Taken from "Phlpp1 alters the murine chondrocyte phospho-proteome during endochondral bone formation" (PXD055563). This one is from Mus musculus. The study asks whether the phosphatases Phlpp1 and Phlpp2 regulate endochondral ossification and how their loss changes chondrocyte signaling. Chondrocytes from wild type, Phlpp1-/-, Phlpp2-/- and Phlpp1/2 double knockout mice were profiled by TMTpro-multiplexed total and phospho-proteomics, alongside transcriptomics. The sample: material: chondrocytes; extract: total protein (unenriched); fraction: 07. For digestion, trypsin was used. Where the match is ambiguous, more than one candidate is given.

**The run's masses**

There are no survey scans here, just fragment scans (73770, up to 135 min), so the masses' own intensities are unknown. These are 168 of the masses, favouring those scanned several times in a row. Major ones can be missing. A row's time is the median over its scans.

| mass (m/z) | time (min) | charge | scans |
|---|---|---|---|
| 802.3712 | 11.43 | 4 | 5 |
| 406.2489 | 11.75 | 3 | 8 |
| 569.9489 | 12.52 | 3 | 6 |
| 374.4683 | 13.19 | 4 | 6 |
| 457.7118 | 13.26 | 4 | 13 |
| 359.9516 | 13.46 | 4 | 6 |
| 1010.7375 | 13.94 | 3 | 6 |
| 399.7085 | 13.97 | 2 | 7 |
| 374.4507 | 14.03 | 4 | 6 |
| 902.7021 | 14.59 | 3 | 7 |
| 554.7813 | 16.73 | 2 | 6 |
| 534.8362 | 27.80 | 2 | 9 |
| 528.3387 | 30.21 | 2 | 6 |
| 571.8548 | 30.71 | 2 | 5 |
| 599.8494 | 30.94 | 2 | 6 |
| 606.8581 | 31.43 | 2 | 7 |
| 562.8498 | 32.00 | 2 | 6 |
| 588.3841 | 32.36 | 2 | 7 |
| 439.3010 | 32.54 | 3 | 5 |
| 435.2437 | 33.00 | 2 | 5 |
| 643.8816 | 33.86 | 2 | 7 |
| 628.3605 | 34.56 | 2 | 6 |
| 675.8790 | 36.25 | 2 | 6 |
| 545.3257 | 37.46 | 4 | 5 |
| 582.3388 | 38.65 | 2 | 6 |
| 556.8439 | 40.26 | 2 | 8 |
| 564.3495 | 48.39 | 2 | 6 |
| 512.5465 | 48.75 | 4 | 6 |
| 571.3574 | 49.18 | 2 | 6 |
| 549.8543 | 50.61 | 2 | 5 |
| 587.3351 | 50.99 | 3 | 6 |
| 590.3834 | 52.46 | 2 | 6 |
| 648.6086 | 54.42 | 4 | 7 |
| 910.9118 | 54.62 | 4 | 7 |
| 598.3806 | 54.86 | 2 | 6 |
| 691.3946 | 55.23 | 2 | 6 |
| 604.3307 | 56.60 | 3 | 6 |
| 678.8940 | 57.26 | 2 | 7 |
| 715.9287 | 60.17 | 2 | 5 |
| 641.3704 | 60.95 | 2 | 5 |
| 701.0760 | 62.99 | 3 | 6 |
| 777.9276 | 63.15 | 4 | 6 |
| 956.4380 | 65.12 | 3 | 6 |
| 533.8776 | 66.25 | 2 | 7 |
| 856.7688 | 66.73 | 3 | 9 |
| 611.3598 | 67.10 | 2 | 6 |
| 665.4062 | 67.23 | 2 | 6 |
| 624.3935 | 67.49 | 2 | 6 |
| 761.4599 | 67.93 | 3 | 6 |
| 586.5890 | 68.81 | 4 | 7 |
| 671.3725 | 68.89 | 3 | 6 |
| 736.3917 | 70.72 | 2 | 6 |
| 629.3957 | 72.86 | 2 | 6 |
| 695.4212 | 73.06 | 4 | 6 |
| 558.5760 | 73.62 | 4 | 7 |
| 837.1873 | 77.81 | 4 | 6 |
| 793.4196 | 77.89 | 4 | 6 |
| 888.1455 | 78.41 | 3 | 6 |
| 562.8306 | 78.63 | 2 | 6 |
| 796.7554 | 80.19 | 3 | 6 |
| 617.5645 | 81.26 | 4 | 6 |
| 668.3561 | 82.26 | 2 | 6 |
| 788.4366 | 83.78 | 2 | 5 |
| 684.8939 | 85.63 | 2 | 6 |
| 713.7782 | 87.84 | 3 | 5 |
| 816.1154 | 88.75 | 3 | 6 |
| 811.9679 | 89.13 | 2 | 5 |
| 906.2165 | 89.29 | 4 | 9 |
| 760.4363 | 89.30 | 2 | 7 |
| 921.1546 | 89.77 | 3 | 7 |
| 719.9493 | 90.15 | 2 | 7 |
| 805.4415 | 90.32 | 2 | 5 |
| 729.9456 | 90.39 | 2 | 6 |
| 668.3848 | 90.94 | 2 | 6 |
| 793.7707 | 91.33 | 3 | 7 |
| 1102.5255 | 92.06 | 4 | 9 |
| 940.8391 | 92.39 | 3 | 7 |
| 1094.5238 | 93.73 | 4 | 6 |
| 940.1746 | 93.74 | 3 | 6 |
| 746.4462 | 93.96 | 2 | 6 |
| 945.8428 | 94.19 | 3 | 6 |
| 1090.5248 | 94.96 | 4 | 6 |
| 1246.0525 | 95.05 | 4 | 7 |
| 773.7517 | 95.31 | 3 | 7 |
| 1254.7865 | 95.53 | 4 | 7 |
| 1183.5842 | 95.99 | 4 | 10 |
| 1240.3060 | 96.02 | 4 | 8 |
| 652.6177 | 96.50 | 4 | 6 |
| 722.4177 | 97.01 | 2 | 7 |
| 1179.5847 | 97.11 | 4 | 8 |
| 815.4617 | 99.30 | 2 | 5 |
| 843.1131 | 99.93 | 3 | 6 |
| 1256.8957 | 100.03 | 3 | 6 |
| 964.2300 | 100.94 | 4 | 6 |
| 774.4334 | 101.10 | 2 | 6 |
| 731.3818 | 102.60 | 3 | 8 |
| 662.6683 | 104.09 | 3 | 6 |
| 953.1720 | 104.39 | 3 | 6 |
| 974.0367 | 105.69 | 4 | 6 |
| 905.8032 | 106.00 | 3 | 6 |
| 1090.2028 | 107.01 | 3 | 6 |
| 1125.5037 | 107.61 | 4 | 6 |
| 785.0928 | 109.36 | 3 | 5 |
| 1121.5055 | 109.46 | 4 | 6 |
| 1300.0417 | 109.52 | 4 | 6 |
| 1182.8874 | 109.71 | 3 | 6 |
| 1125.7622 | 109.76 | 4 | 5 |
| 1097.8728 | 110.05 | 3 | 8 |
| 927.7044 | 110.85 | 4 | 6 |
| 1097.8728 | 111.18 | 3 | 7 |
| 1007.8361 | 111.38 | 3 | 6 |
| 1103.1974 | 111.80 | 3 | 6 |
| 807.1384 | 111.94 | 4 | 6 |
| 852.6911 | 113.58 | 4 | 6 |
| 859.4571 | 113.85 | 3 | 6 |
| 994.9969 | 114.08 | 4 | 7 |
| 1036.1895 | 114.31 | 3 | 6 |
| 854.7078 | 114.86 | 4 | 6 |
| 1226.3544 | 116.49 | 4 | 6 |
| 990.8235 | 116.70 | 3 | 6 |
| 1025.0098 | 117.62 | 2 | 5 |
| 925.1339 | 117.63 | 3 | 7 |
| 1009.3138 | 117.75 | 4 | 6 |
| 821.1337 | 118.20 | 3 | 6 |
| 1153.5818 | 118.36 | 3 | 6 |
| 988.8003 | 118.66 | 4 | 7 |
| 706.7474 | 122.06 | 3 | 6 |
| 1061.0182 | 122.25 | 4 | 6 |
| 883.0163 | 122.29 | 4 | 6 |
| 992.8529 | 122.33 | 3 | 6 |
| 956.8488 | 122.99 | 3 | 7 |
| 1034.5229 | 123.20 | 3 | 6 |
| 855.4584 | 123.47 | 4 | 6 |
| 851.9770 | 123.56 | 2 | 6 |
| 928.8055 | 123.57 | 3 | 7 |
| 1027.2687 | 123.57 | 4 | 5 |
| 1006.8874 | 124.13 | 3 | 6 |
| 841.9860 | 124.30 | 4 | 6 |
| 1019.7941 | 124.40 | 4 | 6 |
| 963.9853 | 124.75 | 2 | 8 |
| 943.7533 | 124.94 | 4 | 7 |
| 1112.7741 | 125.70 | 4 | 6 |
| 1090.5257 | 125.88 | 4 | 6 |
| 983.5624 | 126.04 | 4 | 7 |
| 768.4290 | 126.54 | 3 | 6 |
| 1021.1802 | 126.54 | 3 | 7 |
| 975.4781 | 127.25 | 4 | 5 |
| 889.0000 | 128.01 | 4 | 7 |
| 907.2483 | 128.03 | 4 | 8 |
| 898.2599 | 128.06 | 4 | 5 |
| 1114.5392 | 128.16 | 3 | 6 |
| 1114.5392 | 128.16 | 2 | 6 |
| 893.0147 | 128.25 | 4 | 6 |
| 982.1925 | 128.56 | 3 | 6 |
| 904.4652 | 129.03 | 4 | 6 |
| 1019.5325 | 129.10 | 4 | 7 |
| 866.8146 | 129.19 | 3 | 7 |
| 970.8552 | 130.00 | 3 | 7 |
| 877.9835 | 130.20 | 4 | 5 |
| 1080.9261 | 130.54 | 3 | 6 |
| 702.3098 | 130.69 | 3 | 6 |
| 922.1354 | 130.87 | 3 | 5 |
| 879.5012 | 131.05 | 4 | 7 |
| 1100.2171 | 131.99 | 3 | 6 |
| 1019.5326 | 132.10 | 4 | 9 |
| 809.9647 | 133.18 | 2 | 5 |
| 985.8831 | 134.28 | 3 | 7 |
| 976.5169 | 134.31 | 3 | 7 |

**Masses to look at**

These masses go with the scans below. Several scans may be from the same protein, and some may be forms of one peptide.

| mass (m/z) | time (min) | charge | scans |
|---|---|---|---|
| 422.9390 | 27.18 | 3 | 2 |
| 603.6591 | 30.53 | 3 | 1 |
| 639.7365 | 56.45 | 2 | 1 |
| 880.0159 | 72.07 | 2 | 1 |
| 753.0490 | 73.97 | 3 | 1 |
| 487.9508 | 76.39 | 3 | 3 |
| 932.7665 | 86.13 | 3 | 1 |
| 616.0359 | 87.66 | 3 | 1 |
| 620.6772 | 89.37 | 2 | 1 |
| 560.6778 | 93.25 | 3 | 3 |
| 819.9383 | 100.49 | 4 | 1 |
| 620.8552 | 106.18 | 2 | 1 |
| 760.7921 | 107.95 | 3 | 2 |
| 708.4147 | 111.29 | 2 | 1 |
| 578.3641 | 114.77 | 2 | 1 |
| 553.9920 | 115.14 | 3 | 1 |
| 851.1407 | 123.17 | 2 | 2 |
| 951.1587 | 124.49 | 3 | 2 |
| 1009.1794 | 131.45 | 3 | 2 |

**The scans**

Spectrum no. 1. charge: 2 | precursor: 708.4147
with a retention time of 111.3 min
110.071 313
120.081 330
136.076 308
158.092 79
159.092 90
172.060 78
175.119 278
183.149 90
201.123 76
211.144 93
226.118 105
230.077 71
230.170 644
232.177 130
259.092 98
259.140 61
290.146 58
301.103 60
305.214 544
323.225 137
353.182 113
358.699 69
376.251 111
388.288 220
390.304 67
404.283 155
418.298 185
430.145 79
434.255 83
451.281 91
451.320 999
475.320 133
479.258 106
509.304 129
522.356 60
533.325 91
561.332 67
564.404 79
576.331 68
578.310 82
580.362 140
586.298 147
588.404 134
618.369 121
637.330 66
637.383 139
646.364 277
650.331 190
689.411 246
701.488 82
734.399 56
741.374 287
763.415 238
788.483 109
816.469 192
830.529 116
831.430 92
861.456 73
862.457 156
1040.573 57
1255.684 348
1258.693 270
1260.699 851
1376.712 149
Peaks accounted for:
y1 175.119
y4 586.298
y8 1040.573
b1 376.251
b2 475.320
b3 588.404
b4 701.488
b5 830.529
y1-NH3 158.092
y2-NH3 259.140
Imm-F 120.081
Imm-Y 136.076
whole tag 305.214
Candidate: (+304.21)-AVILEYFTR
Confidence: high, 99%
Alternative assignments: none in contention

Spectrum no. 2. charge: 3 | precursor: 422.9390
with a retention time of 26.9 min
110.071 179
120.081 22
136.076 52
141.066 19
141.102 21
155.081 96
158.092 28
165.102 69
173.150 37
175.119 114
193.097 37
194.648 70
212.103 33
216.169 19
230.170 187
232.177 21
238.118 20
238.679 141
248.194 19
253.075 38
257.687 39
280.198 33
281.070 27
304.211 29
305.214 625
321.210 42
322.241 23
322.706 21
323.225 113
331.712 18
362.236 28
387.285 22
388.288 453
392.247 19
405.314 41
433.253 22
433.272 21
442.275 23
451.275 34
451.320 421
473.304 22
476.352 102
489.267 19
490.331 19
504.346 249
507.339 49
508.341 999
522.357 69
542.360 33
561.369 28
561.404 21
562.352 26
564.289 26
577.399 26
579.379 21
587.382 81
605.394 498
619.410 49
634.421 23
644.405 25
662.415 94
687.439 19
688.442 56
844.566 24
Peaks accounted for:
y1 451.320
y2 508.341
b2 504.346
b3 605.394
b4 662.415
b4²⁺ 331.712
y2-H2O 490.331
b3-H2O 587.382
b4-H2O 644.405
b4-H2O²⁺ 322.706
a1 405.314
a2 476.352
a3 577.399
a4 634.421
internal-GP 155.081
internal-GPG 212.103
whole tag 305.214
Candidate: K(+304.21)ATGPGK(+304.21)
Confidence: low, 45%
Alternative assignments: (+304.21)-KATGPGK(+304.21) - very low, 25%

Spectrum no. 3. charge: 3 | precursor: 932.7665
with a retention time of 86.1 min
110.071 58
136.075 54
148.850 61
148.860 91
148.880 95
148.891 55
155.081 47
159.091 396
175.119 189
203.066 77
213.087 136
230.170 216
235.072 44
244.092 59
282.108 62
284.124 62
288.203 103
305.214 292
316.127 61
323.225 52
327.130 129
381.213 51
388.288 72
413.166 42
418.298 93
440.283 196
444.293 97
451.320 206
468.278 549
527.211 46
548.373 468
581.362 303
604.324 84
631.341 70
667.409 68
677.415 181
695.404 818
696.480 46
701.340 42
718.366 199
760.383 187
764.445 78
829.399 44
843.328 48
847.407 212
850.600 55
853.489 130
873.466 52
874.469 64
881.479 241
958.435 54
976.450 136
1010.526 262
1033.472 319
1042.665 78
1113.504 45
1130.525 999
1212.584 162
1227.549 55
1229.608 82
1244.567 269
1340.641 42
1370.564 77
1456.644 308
Peaks accounted for:
y1 175.119
y2 288.203
y4 444.293
y5 604.324
y6 718.366
y7 847.407
y8 976.450
y9 1033.472
y10 1130.525
y11 1244.567
y13 1456.644
b1 468.278
b2 581.362
b3 695.404
b4 881.479
b5 1010.526
b7 1212.584
b8 1340.641
y6-NH3 701.340
y7-H2O 829.399
y8-H2O 958.435
y10-NH3 1113.504
y11-NH3 1227.549
a1 440.283
a3 667.409
a4 853.489
internal-PG 155.081
internal-SD 203.066
internal-PD 213.087
internal-DQ 244.092
internal-PGE 284.124
internal-WE 316.127
internal-PDN 327.130
internal-PGEE 413.166
internal-PGEEN 527.211
Imm-Y 136.075
Imm-W 159.091
whole tag 305.214
Candidate: (+304.21)-YLNWESDQPDNPGEENC(+57.02)GVIR
Confidence: high, 99%
Alternative assignments: none in contention

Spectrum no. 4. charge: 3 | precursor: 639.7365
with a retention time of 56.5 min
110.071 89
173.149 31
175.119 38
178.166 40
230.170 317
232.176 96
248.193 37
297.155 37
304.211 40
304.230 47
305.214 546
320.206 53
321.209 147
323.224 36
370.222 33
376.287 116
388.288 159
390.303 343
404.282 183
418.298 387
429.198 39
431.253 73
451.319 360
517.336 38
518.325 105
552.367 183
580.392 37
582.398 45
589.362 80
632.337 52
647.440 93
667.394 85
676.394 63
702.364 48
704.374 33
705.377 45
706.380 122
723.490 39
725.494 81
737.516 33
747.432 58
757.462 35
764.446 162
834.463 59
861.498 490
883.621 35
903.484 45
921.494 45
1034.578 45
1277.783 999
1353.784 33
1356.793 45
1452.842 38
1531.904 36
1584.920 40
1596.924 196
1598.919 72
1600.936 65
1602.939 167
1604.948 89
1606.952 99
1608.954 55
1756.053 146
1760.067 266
Peaks accounted for:
y1 451.319
y2 883.621
y9²⁺ 757.462
b1 404.282
b2 518.325
b3 589.362
b4 676.394
b5 747.432
b6 834.463
b7 921.494
b8 1034.578
b7-H2O 903.484
a1 376.287
whole tag 305.214
Candidate: (+304.21)-VNASASSLK(+304.21)K(+304.21)
Confidence: high, 99%
Alternative assignments: none in contention

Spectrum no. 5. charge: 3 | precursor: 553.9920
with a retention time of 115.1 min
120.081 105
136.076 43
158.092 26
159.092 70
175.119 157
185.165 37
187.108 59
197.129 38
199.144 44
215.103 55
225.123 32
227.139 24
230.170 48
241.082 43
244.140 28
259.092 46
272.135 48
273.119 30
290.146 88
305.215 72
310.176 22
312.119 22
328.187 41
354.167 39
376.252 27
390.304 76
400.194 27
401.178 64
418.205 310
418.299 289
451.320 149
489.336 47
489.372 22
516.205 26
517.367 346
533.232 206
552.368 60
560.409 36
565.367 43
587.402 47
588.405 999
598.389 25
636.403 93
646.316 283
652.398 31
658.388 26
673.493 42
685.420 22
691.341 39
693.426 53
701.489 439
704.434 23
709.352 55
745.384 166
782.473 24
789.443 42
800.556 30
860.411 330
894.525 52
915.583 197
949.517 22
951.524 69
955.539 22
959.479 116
Peaks accounted for:
y1 175.119
y2 290.146
y3 418.205
y4 533.232
y5 646.316
y6 745.384
y7 860.411
y8 959.479
b1 418.299
b2 517.367
b3 588.405
b4 701.489
b5 800.556
b6 915.583
y1-NH3 158.092
y2-H2O 272.135
y2-NH3 273.119
y3-H2O 400.194
y3-NH3 401.178
y4-NH3 516.205
a1 390.304
a2 489.372
a3 560.409
a4 673.493
internal-VD-CO 187.108
internal-VD 215.103
internal-IVD 328.187
whole tag 305.215
Candidate: (+304.21)-LVAIVDVIDQN(+0.98)R
Confidence: high, 99%
Alternative assignments: none in contention

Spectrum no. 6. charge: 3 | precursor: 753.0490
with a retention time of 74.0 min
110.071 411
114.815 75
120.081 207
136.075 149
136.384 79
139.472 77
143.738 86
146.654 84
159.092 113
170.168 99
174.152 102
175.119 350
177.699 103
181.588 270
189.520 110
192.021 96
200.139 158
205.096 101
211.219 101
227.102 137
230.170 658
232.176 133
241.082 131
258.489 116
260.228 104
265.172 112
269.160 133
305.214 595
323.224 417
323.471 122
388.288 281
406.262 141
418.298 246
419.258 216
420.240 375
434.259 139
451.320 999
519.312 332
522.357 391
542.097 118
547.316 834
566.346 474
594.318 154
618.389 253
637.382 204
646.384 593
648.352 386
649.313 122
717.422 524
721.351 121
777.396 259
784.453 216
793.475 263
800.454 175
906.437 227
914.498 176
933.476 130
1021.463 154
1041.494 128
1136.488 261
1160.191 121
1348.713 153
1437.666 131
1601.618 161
Peaks accounted for:
y1 451.320
y2 566.346
y4 793.475
b1 420.240
b2 519.312
b3 648.352
b4 777.396
b5 906.437
b6 1021.463
b7 1136.488
whole tag 305.214
Candidate: (+304.21)-DVEEEDDTGGINLDK(+304.21)
Confidence: high, 99%
Alternative assignments: none in contention

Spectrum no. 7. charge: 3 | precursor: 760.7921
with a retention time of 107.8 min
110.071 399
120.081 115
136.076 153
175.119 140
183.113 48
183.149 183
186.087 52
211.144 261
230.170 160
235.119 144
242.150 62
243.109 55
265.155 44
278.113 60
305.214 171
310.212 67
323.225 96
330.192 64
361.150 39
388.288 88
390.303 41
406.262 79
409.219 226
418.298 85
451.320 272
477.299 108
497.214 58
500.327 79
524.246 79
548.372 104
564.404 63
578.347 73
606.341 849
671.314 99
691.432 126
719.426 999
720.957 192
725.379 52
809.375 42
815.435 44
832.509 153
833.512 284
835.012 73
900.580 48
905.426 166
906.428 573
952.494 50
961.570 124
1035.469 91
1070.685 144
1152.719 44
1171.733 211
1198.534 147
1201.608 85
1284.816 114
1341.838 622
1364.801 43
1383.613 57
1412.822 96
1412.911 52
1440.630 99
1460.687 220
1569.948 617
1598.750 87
Peaks accounted for:
y2 265.155
b2 900.580
b3²⁺ 500.327
b4 1070.685
b5 1171.733
b6 1284.816
b7 1341.838
b8²⁺ 720.957
b9 1569.948
b10²⁺ 835.012
internal-PLV 310.212
Imm-H 110.071
Imm-F 120.081
Imm-Y 136.076
whole tag 305.214
Candidate: (+304.21)-K(+304.21)YVATLGVEVHPLVF
Confidence: high, 99%
Alternative assignments: none in contention

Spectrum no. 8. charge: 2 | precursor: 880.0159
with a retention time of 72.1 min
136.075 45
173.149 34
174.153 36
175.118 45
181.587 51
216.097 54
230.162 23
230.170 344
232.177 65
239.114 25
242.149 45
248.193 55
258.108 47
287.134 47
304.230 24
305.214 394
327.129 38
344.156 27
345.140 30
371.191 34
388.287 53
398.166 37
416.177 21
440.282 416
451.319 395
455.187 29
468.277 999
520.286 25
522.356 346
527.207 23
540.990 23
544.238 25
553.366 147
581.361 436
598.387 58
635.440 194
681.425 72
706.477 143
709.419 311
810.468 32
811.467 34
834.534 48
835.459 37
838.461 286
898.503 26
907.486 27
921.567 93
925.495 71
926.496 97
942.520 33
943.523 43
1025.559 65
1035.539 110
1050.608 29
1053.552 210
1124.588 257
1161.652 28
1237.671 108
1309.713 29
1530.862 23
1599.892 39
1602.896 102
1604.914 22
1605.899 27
Peaks accounted for:
y1 451.319
y2 522.356
y3 635.440
y4 706.477
b1 468.277
b2 581.361
b5 810.468
b8 1053.552
b9 1124.588
b10 1237.671
y10-NH3 1161.652
b8-H2O 1035.539
a1 440.282
a2 553.366
a8 1025.559
internal-SAG 216.097
internal-ADA 258.108
internal-ASAG 287.134
internal-ADAL 371.191
Imm-Y 136.075
whole tag 305.214
Candidate: (+304.21)-YIASAGADALAK(+304.21)
Confidence: high, 99%
Alternative assignments: none in contention

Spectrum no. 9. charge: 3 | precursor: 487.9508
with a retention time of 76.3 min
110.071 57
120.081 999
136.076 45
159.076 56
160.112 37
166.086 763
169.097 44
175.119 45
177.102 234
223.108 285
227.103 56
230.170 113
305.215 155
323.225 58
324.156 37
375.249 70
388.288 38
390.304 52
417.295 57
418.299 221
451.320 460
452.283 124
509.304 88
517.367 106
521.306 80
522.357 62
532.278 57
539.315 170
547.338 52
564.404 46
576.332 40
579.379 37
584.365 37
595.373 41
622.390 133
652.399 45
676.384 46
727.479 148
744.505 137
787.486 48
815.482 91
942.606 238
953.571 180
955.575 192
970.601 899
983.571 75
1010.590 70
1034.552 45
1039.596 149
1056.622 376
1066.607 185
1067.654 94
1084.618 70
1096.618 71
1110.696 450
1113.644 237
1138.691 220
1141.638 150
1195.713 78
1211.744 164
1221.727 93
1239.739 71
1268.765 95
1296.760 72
Peaks accounted for:
y1 166.086
y2 223.108
y3 324.156
b1 418.299
b2 517.367
b4 744.505
b6 970.601
b7 1067.654
b8 1138.691
b9 1239.739
b10 1296.760
b4-NH3 727.479
b6-NH3 953.571
b9-H2O 1221.727
a1 390.304
a6 942.606
a8 1110.696
a9 1211.744
a10 1268.765
internal-TG 159.076
internal-PA 169.097
internal-PE 227.103
Imm-F 120.081
whole tag 305.215
Candidate: (+304.21)-LVARPEPATGF
Confidence: high, 99%
Alternative assignments: none in contention

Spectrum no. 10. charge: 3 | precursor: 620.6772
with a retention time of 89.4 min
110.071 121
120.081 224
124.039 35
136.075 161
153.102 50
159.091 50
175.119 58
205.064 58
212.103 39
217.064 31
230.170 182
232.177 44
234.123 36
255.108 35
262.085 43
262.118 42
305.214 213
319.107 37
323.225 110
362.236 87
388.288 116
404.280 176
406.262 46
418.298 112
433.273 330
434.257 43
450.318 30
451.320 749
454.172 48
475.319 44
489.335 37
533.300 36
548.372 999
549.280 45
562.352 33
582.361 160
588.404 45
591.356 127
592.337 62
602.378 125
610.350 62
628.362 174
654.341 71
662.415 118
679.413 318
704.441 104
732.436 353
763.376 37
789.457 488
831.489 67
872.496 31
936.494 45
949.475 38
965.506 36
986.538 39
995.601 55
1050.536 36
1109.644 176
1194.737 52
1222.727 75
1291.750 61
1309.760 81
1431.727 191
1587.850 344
Peaks accounted for:
y1 451.320
y2 548.372
y3 662.415
b1 362.236
b2 433.273
b4 732.436
b5 789.457
b6 936.494
b7 1050.536
b6-CH4SO 872.496
b7-CH4SO 986.538
a3 591.356
a4 704.441
internal-GM(+15.99) 205.064
internal-NP 212.103
internal-NF-CO 234.123
internal-M(+15.99)N 262.085
internal-NF 262.118
internal-GM(+15.99)N 319.107
Imm-F 120.081
Imm-W 159.091
whole tag 305.214
Candidate: (+304.21)-GAWLGM(+15.99)NFNPK(+304.21) isolated at M+1
Confidence: high, 99%
Alternative assignments: none in contention

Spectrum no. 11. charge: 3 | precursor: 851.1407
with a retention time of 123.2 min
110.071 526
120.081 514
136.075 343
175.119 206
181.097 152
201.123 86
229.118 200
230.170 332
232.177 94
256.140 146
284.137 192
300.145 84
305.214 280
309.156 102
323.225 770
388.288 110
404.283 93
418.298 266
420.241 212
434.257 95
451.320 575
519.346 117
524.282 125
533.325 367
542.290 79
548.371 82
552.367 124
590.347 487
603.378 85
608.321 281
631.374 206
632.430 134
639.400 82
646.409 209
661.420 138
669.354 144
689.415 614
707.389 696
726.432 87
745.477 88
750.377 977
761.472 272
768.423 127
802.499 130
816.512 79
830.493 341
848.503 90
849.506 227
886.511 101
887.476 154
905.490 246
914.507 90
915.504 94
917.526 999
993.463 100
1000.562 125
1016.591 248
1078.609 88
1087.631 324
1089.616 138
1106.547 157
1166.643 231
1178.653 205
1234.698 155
Peaks accounted for:
y1 175.119
y4 524.282
y6 750.377
y8 993.463
y9 1106.547
b3 608.321
b4 707.389
b6 905.490
b8 1089.616
b6-H2O 887.476
b7-H2O 1000.562
Imm-Y 136.075
whole tag 305.214
Candidate: (+304.21)-SSEVPTLALQLLQDPESYVR isolated at M+2
Confidence: fairly high, 90%
Alternative assignments: none in contention

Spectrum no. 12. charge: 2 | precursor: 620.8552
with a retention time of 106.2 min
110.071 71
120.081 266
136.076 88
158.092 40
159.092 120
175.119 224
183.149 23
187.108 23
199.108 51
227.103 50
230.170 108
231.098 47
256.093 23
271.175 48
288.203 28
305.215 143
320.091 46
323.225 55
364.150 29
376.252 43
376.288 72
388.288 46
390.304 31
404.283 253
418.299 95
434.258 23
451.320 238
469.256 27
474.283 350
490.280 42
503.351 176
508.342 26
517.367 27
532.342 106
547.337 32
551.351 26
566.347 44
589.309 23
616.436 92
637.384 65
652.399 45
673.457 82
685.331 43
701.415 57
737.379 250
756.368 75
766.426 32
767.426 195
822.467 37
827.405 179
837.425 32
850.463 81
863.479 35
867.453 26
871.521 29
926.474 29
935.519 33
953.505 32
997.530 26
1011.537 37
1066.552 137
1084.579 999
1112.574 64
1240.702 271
Peaks accounted for:
y1 175.119
y2 288.203
y3 474.283
y4 589.309
y6 837.425
b1 404.283
b2 551.351
b3 652.399
b4 767.426
b5 953.505
y1-NH3 158.092
y2-NH3 271.175
a1 376.288
precursor 1240.702
internal-FTD 364.150
Imm-F 120.081
Imm-W 159.092
whole tag 305.215
Candidate: (+304.21)-VFTDWLR
Confidence: high, 99%
Alternative assignments: none in contention

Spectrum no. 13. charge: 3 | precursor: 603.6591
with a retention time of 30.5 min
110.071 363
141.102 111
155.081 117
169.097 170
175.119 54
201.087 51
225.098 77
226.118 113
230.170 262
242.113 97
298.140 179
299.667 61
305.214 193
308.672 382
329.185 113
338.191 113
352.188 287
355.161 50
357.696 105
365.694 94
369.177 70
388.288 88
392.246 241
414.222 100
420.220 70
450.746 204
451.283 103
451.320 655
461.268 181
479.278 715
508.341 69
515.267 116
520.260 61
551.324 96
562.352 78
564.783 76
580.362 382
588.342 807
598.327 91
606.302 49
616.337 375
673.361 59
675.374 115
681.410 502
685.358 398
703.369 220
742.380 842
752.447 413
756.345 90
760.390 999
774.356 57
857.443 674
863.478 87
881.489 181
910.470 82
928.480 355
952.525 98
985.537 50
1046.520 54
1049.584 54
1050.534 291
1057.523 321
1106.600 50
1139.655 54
Peaks accounted for:
y1 451.320
y2 580.362
y3 681.410
y4 752.447
y5 881.489
y6 952.525
y7 1049.584
y8 1106.600
b1 392.246
b2 479.278
b3 616.337
b3²⁺ 308.672
b4 703.369
b4²⁺ 352.188
b5 760.390
b6 857.443
b7 928.480
b8 1057.523
b9²⁺ 564.783
y2-H2O 562.352
y5-H2O 863.478
b2-H2O 461.268
b3-H2O 598.327
b3-H2O²⁺ 299.667
b4-H2O 685.358
b5-H2O 742.380
b6-H2O²⁺ 420.220
b7-H2O 910.470
b8-H2O²⁺ 520.260
b10-H2O²⁺ 606.302
a2 451.283
a3 588.342
a4 675.374
internal-PA-CO 141.102
internal-GP 155.081
internal-PA 169.097
internal-AE 201.087
internal-SH 225.098
internal-GPA 226.118
internal-SGP 242.113
internal-PAE 298.140
internal-GPAE 355.161
internal-PAEA 369.177
Imm-H 110.071
whole tag 305.214
Candidate: (+304.21)-SSHSGPAEATEK(+304.21)
Confidence: high, 99%
Alternative assignments: none in contention

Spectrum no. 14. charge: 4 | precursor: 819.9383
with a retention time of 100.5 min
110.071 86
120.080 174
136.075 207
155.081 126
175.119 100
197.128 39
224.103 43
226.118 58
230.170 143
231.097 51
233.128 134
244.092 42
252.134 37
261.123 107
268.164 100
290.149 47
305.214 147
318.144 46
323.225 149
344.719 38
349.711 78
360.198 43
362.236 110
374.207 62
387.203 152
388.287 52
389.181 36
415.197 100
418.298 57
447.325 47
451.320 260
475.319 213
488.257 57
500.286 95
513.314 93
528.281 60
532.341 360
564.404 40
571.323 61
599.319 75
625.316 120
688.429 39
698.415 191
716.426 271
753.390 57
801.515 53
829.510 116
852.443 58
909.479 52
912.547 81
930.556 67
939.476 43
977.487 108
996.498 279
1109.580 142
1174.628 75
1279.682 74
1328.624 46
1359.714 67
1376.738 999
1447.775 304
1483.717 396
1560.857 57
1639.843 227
Peaks accounted for:
y1 175.119
y3 360.198
y4 488.257
y5 625.316
y7 852.443
y8 939.476
y9 996.498
y10 1109.580
y12 1279.682
y13 1376.738
y14 1447.775
y15 1560.857
b1 362.236
b2 475.319
b3 532.341
b5 716.426
b6 829.510
b7 930.556
b9 1174.628
y13-NH3 1359.714
b5-H2O 698.415
b7-H2O 912.547
a2 447.325
a5 688.429
a6 801.515
internal-GP 155.081
internal-QP 226.118
internal-TE 231.097
internal-PY-CO 233.128
internal-DQ 244.092
internal-PGP 252.134
internal-PY 261.123
internal-LGP 268.164
internal-GPY 318.144
internal-PYL 374.207
internal-PGPY 415.197
internal-PGPYL 528.281
internal-PGPYLA 599.319
Imm-H 110.071
Imm-Y 136.075
whole tag 305.214
Candidate: (+304.21)-GLGPSLTEDQPGPYLAPGLLGSNIHQQGR
Confidence: high, 99%
Alternative assignments: none in contention

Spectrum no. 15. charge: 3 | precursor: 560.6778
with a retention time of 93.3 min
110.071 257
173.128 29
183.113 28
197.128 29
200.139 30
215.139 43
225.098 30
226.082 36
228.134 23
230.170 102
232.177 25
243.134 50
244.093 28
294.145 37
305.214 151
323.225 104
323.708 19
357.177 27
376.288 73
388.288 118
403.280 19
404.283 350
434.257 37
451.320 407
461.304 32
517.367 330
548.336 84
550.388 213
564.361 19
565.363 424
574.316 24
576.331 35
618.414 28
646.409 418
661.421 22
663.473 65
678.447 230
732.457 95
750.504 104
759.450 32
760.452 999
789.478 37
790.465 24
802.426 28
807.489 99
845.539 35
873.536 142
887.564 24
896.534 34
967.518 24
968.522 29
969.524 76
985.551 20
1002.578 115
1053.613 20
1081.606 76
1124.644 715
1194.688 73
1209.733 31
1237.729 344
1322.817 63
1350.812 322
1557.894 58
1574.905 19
Peaks accounted for:
y1 451.320
y2 565.363
y3 678.447
y4 807.489
b1 404.283
b2 517.367
b3 646.409
b4 760.452
b5 873.536
b6 1002.578
y2-NH3 548.336
y3-NH3 661.421
y4-H2O 789.478
y4-NH3 790.465
b6-NH3 985.551
a1 376.288
a3 618.414
a4 732.457
a5 845.539
internal-NI-CO 200.139
internal-LE-CO 215.139
internal-EN-H2O 226.082
internal-NI 228.134
internal-LE 243.134
internal-EN 244.093
internal-LEN 357.177
whole tag 305.214
Candidate: (+304.21)-VLENIELNK(+304.21)
Confidence: high, 99%
Alternative assignments: none in contention

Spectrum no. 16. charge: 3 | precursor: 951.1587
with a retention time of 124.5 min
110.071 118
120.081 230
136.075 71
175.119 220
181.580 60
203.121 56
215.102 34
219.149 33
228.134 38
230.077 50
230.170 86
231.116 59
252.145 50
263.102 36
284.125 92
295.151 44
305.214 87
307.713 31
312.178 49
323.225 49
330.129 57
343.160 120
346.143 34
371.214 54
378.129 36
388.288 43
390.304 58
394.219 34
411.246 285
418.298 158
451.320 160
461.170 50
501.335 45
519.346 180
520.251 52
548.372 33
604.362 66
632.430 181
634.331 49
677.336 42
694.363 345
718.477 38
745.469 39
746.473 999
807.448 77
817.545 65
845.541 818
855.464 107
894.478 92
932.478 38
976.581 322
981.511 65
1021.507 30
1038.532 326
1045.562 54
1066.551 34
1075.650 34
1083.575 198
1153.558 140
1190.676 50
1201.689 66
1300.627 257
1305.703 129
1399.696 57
Peaks accounted for:
y1 175.119
y2 312.178
y3 411.246
y6 694.363
y7 807.448
y8 894.478
y9 981.511
y10 1038.532
y11 1153.558
y12 1300.627
y13 1399.696
b1 418.298
b2 519.346
b3 632.430
b4 746.473
b5 845.541
b6 976.581
b7 1075.650
b8 1190.676
b9 1305.703
y2-NH3 295.151
y3-NH3 394.219
y6-NH3 677.336
y10-NH3 1021.507
b2-H2O 501.335
a1 390.304
a4 718.477
a5 817.545
internal-VM-CO 203.121
internal-VD 215.102
internal-LN 228.134
internal-VM 231.116
internal-DF 263.102
internal-PAD 284.125
internal-VDD 330.129
internal-MVD 346.143
internal-DDF 378.129
internal-MVDD 461.170
internal-PADVH 520.251
Imm-H 110.071
Imm-F 120.081
whole tag 305.214
Candidate: (+304.21)-LTLNVMVDDFVFDGSSLPADVHR
Confidence: high, 99%
Alternative assignments: none in contention

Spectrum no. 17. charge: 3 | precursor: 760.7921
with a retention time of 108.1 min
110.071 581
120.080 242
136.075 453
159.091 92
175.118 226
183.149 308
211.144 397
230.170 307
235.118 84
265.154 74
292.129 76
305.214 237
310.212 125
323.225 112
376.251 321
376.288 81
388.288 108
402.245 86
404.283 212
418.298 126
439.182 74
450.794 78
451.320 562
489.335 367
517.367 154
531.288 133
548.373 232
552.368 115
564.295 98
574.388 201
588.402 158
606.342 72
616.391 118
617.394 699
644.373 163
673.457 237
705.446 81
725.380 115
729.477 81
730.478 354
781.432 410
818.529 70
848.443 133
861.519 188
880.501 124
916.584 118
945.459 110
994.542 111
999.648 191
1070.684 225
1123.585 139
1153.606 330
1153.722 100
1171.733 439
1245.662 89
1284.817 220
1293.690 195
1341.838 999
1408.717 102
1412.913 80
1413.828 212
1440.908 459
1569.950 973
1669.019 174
Same precursor as scan 7 and at about the same time. Shared peaks include that scan's b4, b5, b6, b7, b9 and y2.
Peaks accounted for:
y2 265.154
b2²⁺ 450.794
b3 999.648
b4 1070.684
b5 1171.733
b6 1284.817
b7 1341.838
b8 1440.908
b9 1569.950
b10 1669.019
b5-H2O 1153.722
a8 1412.913
internal-PLV 310.212
Imm-H 110.071
Imm-F 120.080
Imm-Y 136.075
whole tag 305.214
Candidate: (+304.21)-K(+304.21)YVATLGVEVHPLVF
Confidence: high, 98%
Alternative assignments: none in contention

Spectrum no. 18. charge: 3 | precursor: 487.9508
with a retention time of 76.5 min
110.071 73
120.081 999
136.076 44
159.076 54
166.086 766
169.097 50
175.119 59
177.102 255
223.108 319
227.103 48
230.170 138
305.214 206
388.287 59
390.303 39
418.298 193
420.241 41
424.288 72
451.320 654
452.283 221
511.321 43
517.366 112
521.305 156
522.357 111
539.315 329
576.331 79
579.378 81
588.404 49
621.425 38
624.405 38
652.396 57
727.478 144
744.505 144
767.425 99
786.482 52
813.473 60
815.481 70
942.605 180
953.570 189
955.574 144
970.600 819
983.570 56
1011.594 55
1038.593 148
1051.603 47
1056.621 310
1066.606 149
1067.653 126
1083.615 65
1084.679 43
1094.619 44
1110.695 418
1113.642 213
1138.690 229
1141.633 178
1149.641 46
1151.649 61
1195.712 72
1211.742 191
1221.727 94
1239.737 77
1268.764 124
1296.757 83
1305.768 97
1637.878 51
The same precursor as scan 9 and at about the same time. Recurring here: scan 9's b4, b6, b7, b8, b9, b10, y1 and y2.
Peaks accounted for:
y1 166.086
y2 223.108
b1 418.298
b2 517.366
b3 588.404
b4 744.505
b6 970.600
b7 1067.653
b8 1138.690
b9 1239.737
b10 1296.757
b4-NH3 727.478
b6-NH3 953.570
b9-H2O 1221.727
a1 390.303
a6 942.605
a8 1110.695
a9 1211.742
a10 1268.764
internal-TG 159.076
internal-PA 169.097
internal-PE 227.103
Imm-F 120.081
whole tag 305.214
Candidate: (+304.21)-LVARPEPATGF
Confidence: high, 99%
Alternative assignments: none in contention

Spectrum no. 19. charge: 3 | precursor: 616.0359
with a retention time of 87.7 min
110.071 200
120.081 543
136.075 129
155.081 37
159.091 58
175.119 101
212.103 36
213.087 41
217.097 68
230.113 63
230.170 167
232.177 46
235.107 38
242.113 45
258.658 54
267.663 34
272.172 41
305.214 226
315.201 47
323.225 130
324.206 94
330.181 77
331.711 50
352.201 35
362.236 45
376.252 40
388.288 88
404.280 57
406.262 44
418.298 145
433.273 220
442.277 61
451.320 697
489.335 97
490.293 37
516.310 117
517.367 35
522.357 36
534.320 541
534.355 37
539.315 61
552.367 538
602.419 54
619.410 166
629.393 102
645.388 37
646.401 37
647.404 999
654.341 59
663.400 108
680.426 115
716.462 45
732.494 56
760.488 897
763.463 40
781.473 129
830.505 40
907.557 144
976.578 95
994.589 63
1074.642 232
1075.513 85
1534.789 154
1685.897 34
Peaks accounted for:
y1 451.320
y2 552.367
y3 680.426
y4 781.473
b1 433.273
b2 534.320
b3 647.404
b4 760.488
b5 907.557
b6 994.589
y2-H2O 534.355
y3-NH3 663.400
y3-H2O²⁺ 331.711
y4-H2O 763.463
b2-H2O 516.310
b3-H2O 629.393
b6-H2O 976.578
a3 619.410
a4 732.494
internal-TQ-H2O 212.103
internal-FS-H2O 217.097
internal-TQ 230.113
internal-FS 235.107
Imm-F 120.081
whole tag 305.214
Candidate: (+304.21)-QTLLFSATQTK(+304.21)
Confidence: high, 99%
Alternative assignments: none in contention

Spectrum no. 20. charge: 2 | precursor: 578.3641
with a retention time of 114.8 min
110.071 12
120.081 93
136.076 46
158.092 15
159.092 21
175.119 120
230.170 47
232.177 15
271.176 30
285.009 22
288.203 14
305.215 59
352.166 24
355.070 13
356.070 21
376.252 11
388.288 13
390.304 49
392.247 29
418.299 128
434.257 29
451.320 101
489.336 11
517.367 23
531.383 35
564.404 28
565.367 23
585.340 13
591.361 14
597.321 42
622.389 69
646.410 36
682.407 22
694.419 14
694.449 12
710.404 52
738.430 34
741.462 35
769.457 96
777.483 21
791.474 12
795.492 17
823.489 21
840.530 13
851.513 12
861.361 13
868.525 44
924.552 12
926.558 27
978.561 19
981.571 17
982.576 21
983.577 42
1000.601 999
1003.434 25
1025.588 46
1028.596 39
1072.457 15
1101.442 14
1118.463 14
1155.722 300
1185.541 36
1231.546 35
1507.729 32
Peaks accounted for:
y1 175.119
y2 288.203
y5 591.361
y6 738.430
b1 418.299
b2 565.367
b3 622.389
b4 769.457
b5 868.525
y1-NH3 158.092
y2-NH3 271.176
a1 390.304
a4 741.462
a5 840.530
precursor 1155.722
internal-FGF 352.166
Imm-F 120.081
whole tag 305.215
Candidate: (+304.21)-LFGFVLR
Confidence: high, 99%
Alternative assignments: none in contention

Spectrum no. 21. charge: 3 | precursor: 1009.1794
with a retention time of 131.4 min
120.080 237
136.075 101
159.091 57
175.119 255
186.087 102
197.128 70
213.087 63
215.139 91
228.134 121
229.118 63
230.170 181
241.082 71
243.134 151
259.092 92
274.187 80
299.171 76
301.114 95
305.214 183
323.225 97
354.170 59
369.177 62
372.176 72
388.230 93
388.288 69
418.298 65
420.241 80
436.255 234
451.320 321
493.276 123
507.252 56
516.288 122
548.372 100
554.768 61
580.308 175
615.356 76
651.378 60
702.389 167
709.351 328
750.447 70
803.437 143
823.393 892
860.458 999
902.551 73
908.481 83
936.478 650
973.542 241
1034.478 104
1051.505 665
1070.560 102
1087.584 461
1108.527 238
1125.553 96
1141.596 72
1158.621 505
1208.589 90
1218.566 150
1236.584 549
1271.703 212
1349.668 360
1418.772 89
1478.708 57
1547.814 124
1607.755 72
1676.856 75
Peaks accounted for:
y1 175.119
y2 274.187
y3 388.230
y4 516.288
y5 615.356
y6 702.389
y7 803.437
y8 860.458
y9 973.542
y10 1087.584
y11 1158.621
y12 1271.703
y13 1418.772
y14 1547.814
y15 1676.856
b1 436.255
b2 493.276
b3 580.308
b4 709.351
b5 823.393
b6 936.478
b7 1051.505
b8 1108.527
b9 1236.584
b10 1349.668
b11 1478.708
b12 1607.755
y10-NH3 1070.560
y11-NH3 1141.596
b7-NH3 1034.478
b9-H2O 1218.566
a6 908.481
a9 1208.589
internal-GQ 186.087
internal-LE-CO 215.139
internal-NL 228.134
internal-LN(+0.98) 229.118
internal-EE-H2O 241.082
internal-LE 243.134
internal-EE 259.092
internal-GQL 299.171
internal-N(+0.98)GQ 301.114
internal-LEE 372.176
Imm-F 120.080
whole tag 305.214
Candidate: (+304.21)-MGSENLN(+0.98)GQLEEFLANIGTSVQNVR
Confidence: high, 99%
Alternative assignments: none in contention

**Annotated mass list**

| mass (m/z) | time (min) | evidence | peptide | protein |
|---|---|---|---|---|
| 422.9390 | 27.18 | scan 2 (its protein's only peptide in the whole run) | K(+304.21)ATGPGK(+304.21) (only a guess) | Rpl14, if the peptide is right (rests on one peptide) |
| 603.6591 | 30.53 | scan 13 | (+304.21)-SSHSGPAEATEK(+304.21) | Mrc2 |
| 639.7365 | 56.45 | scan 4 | (+304.21)-VNASASSLK(+304.21)K(+304.21) | Fscn1 |
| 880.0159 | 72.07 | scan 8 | (+304.21)-YIASAGADALAK(+304.21) | Strn (or a close relative) |
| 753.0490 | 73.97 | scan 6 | (+304.21)-DVEEEDDTGGINLDK(+304.21) | Ddx10 |
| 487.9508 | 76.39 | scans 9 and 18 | (+304.21)-LVARPEPATGF | Fscn1 |
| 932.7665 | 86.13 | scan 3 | (+304.21)-YLNWESDQPDNPGEENC(+57.02)GVIR | Mrc2 |
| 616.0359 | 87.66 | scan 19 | (+304.21)-QTLLFSATQTK(+304.21) | Ddx10 |
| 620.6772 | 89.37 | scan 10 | (+304.21)-GAWLGM(+15.99)NFNPK(+304.21) isolated at M+1 | Mrc2 |
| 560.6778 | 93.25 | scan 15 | (+304.21)-VLENIELNK(+304.21) | Eif3l |
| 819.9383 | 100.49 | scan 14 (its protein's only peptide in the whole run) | (+304.21)-GLGPSLTEDQPGPYLAPGLLGSNIHQQGR | Bad (rests on one peptide) |
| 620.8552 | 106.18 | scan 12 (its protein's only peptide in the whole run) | (+304.21)-VFTDWLR | Brat1 (rests on one peptide) |
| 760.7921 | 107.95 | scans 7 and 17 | (+304.21)-K(+304.21)YVATLGVEVHPLVF | Ran |
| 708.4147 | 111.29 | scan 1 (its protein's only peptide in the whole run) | (+304.21)-AVILEYFTR | Pop4 (rests on one peptide) |
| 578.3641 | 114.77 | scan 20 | (+304.21)-LFGFVLR | Appl1 |
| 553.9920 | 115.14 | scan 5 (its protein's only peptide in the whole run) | (+304.21)-LVAIVDVIDQN(+0.98)R | Rpl14 (rests on one peptide) |
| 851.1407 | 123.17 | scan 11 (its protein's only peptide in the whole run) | (+304.21)-SSEVPTLALQLLQDPESYVR isolated at M+2 | Brat1 (rests on one peptide) |
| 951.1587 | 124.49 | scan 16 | (+304.21)-LTLNVMVDDFVFDGSSLPADVHR | Clptm1l |
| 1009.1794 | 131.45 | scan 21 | (+304.21)-MGSENLN(+0.98)GQLEEFLANIGTSVQNVR | Appl1 |

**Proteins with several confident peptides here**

- Scans 3, 10 and 13: 3 peptides of C-type mannose receptor 2 (Mrc2, Q64449). These scans cover residues 318-338, 1325-1335 and 1454-1465 of its 1479 residues.
- Scans 4, 9 and 18: 2 peptides of Fascin (Fscn1, Q61553). These scans cover residues 33-42 and 202-212 of its 493 residues.
- Scans 6 and 19: 2 peptides of Probable ATP-dependent RNA helicase DDX10 (Ddx10, Q80Y44). These scans cover residues 248-258 and 713-727 of its 875 residues.
- Scans 11 and 12: 2 peptides of Integrator complex assembly factor BRAT1 (Brat1, Q8C3R1). These scans cover residues 543-562 and 616-622 of its 822 residues.
- Scans 20 and 21: 2 peptides of DCC-interacting protein 13-alpha (Appl1, Q8K3H0). These scans cover residues 213-237 and 582-588 of its 707 residues.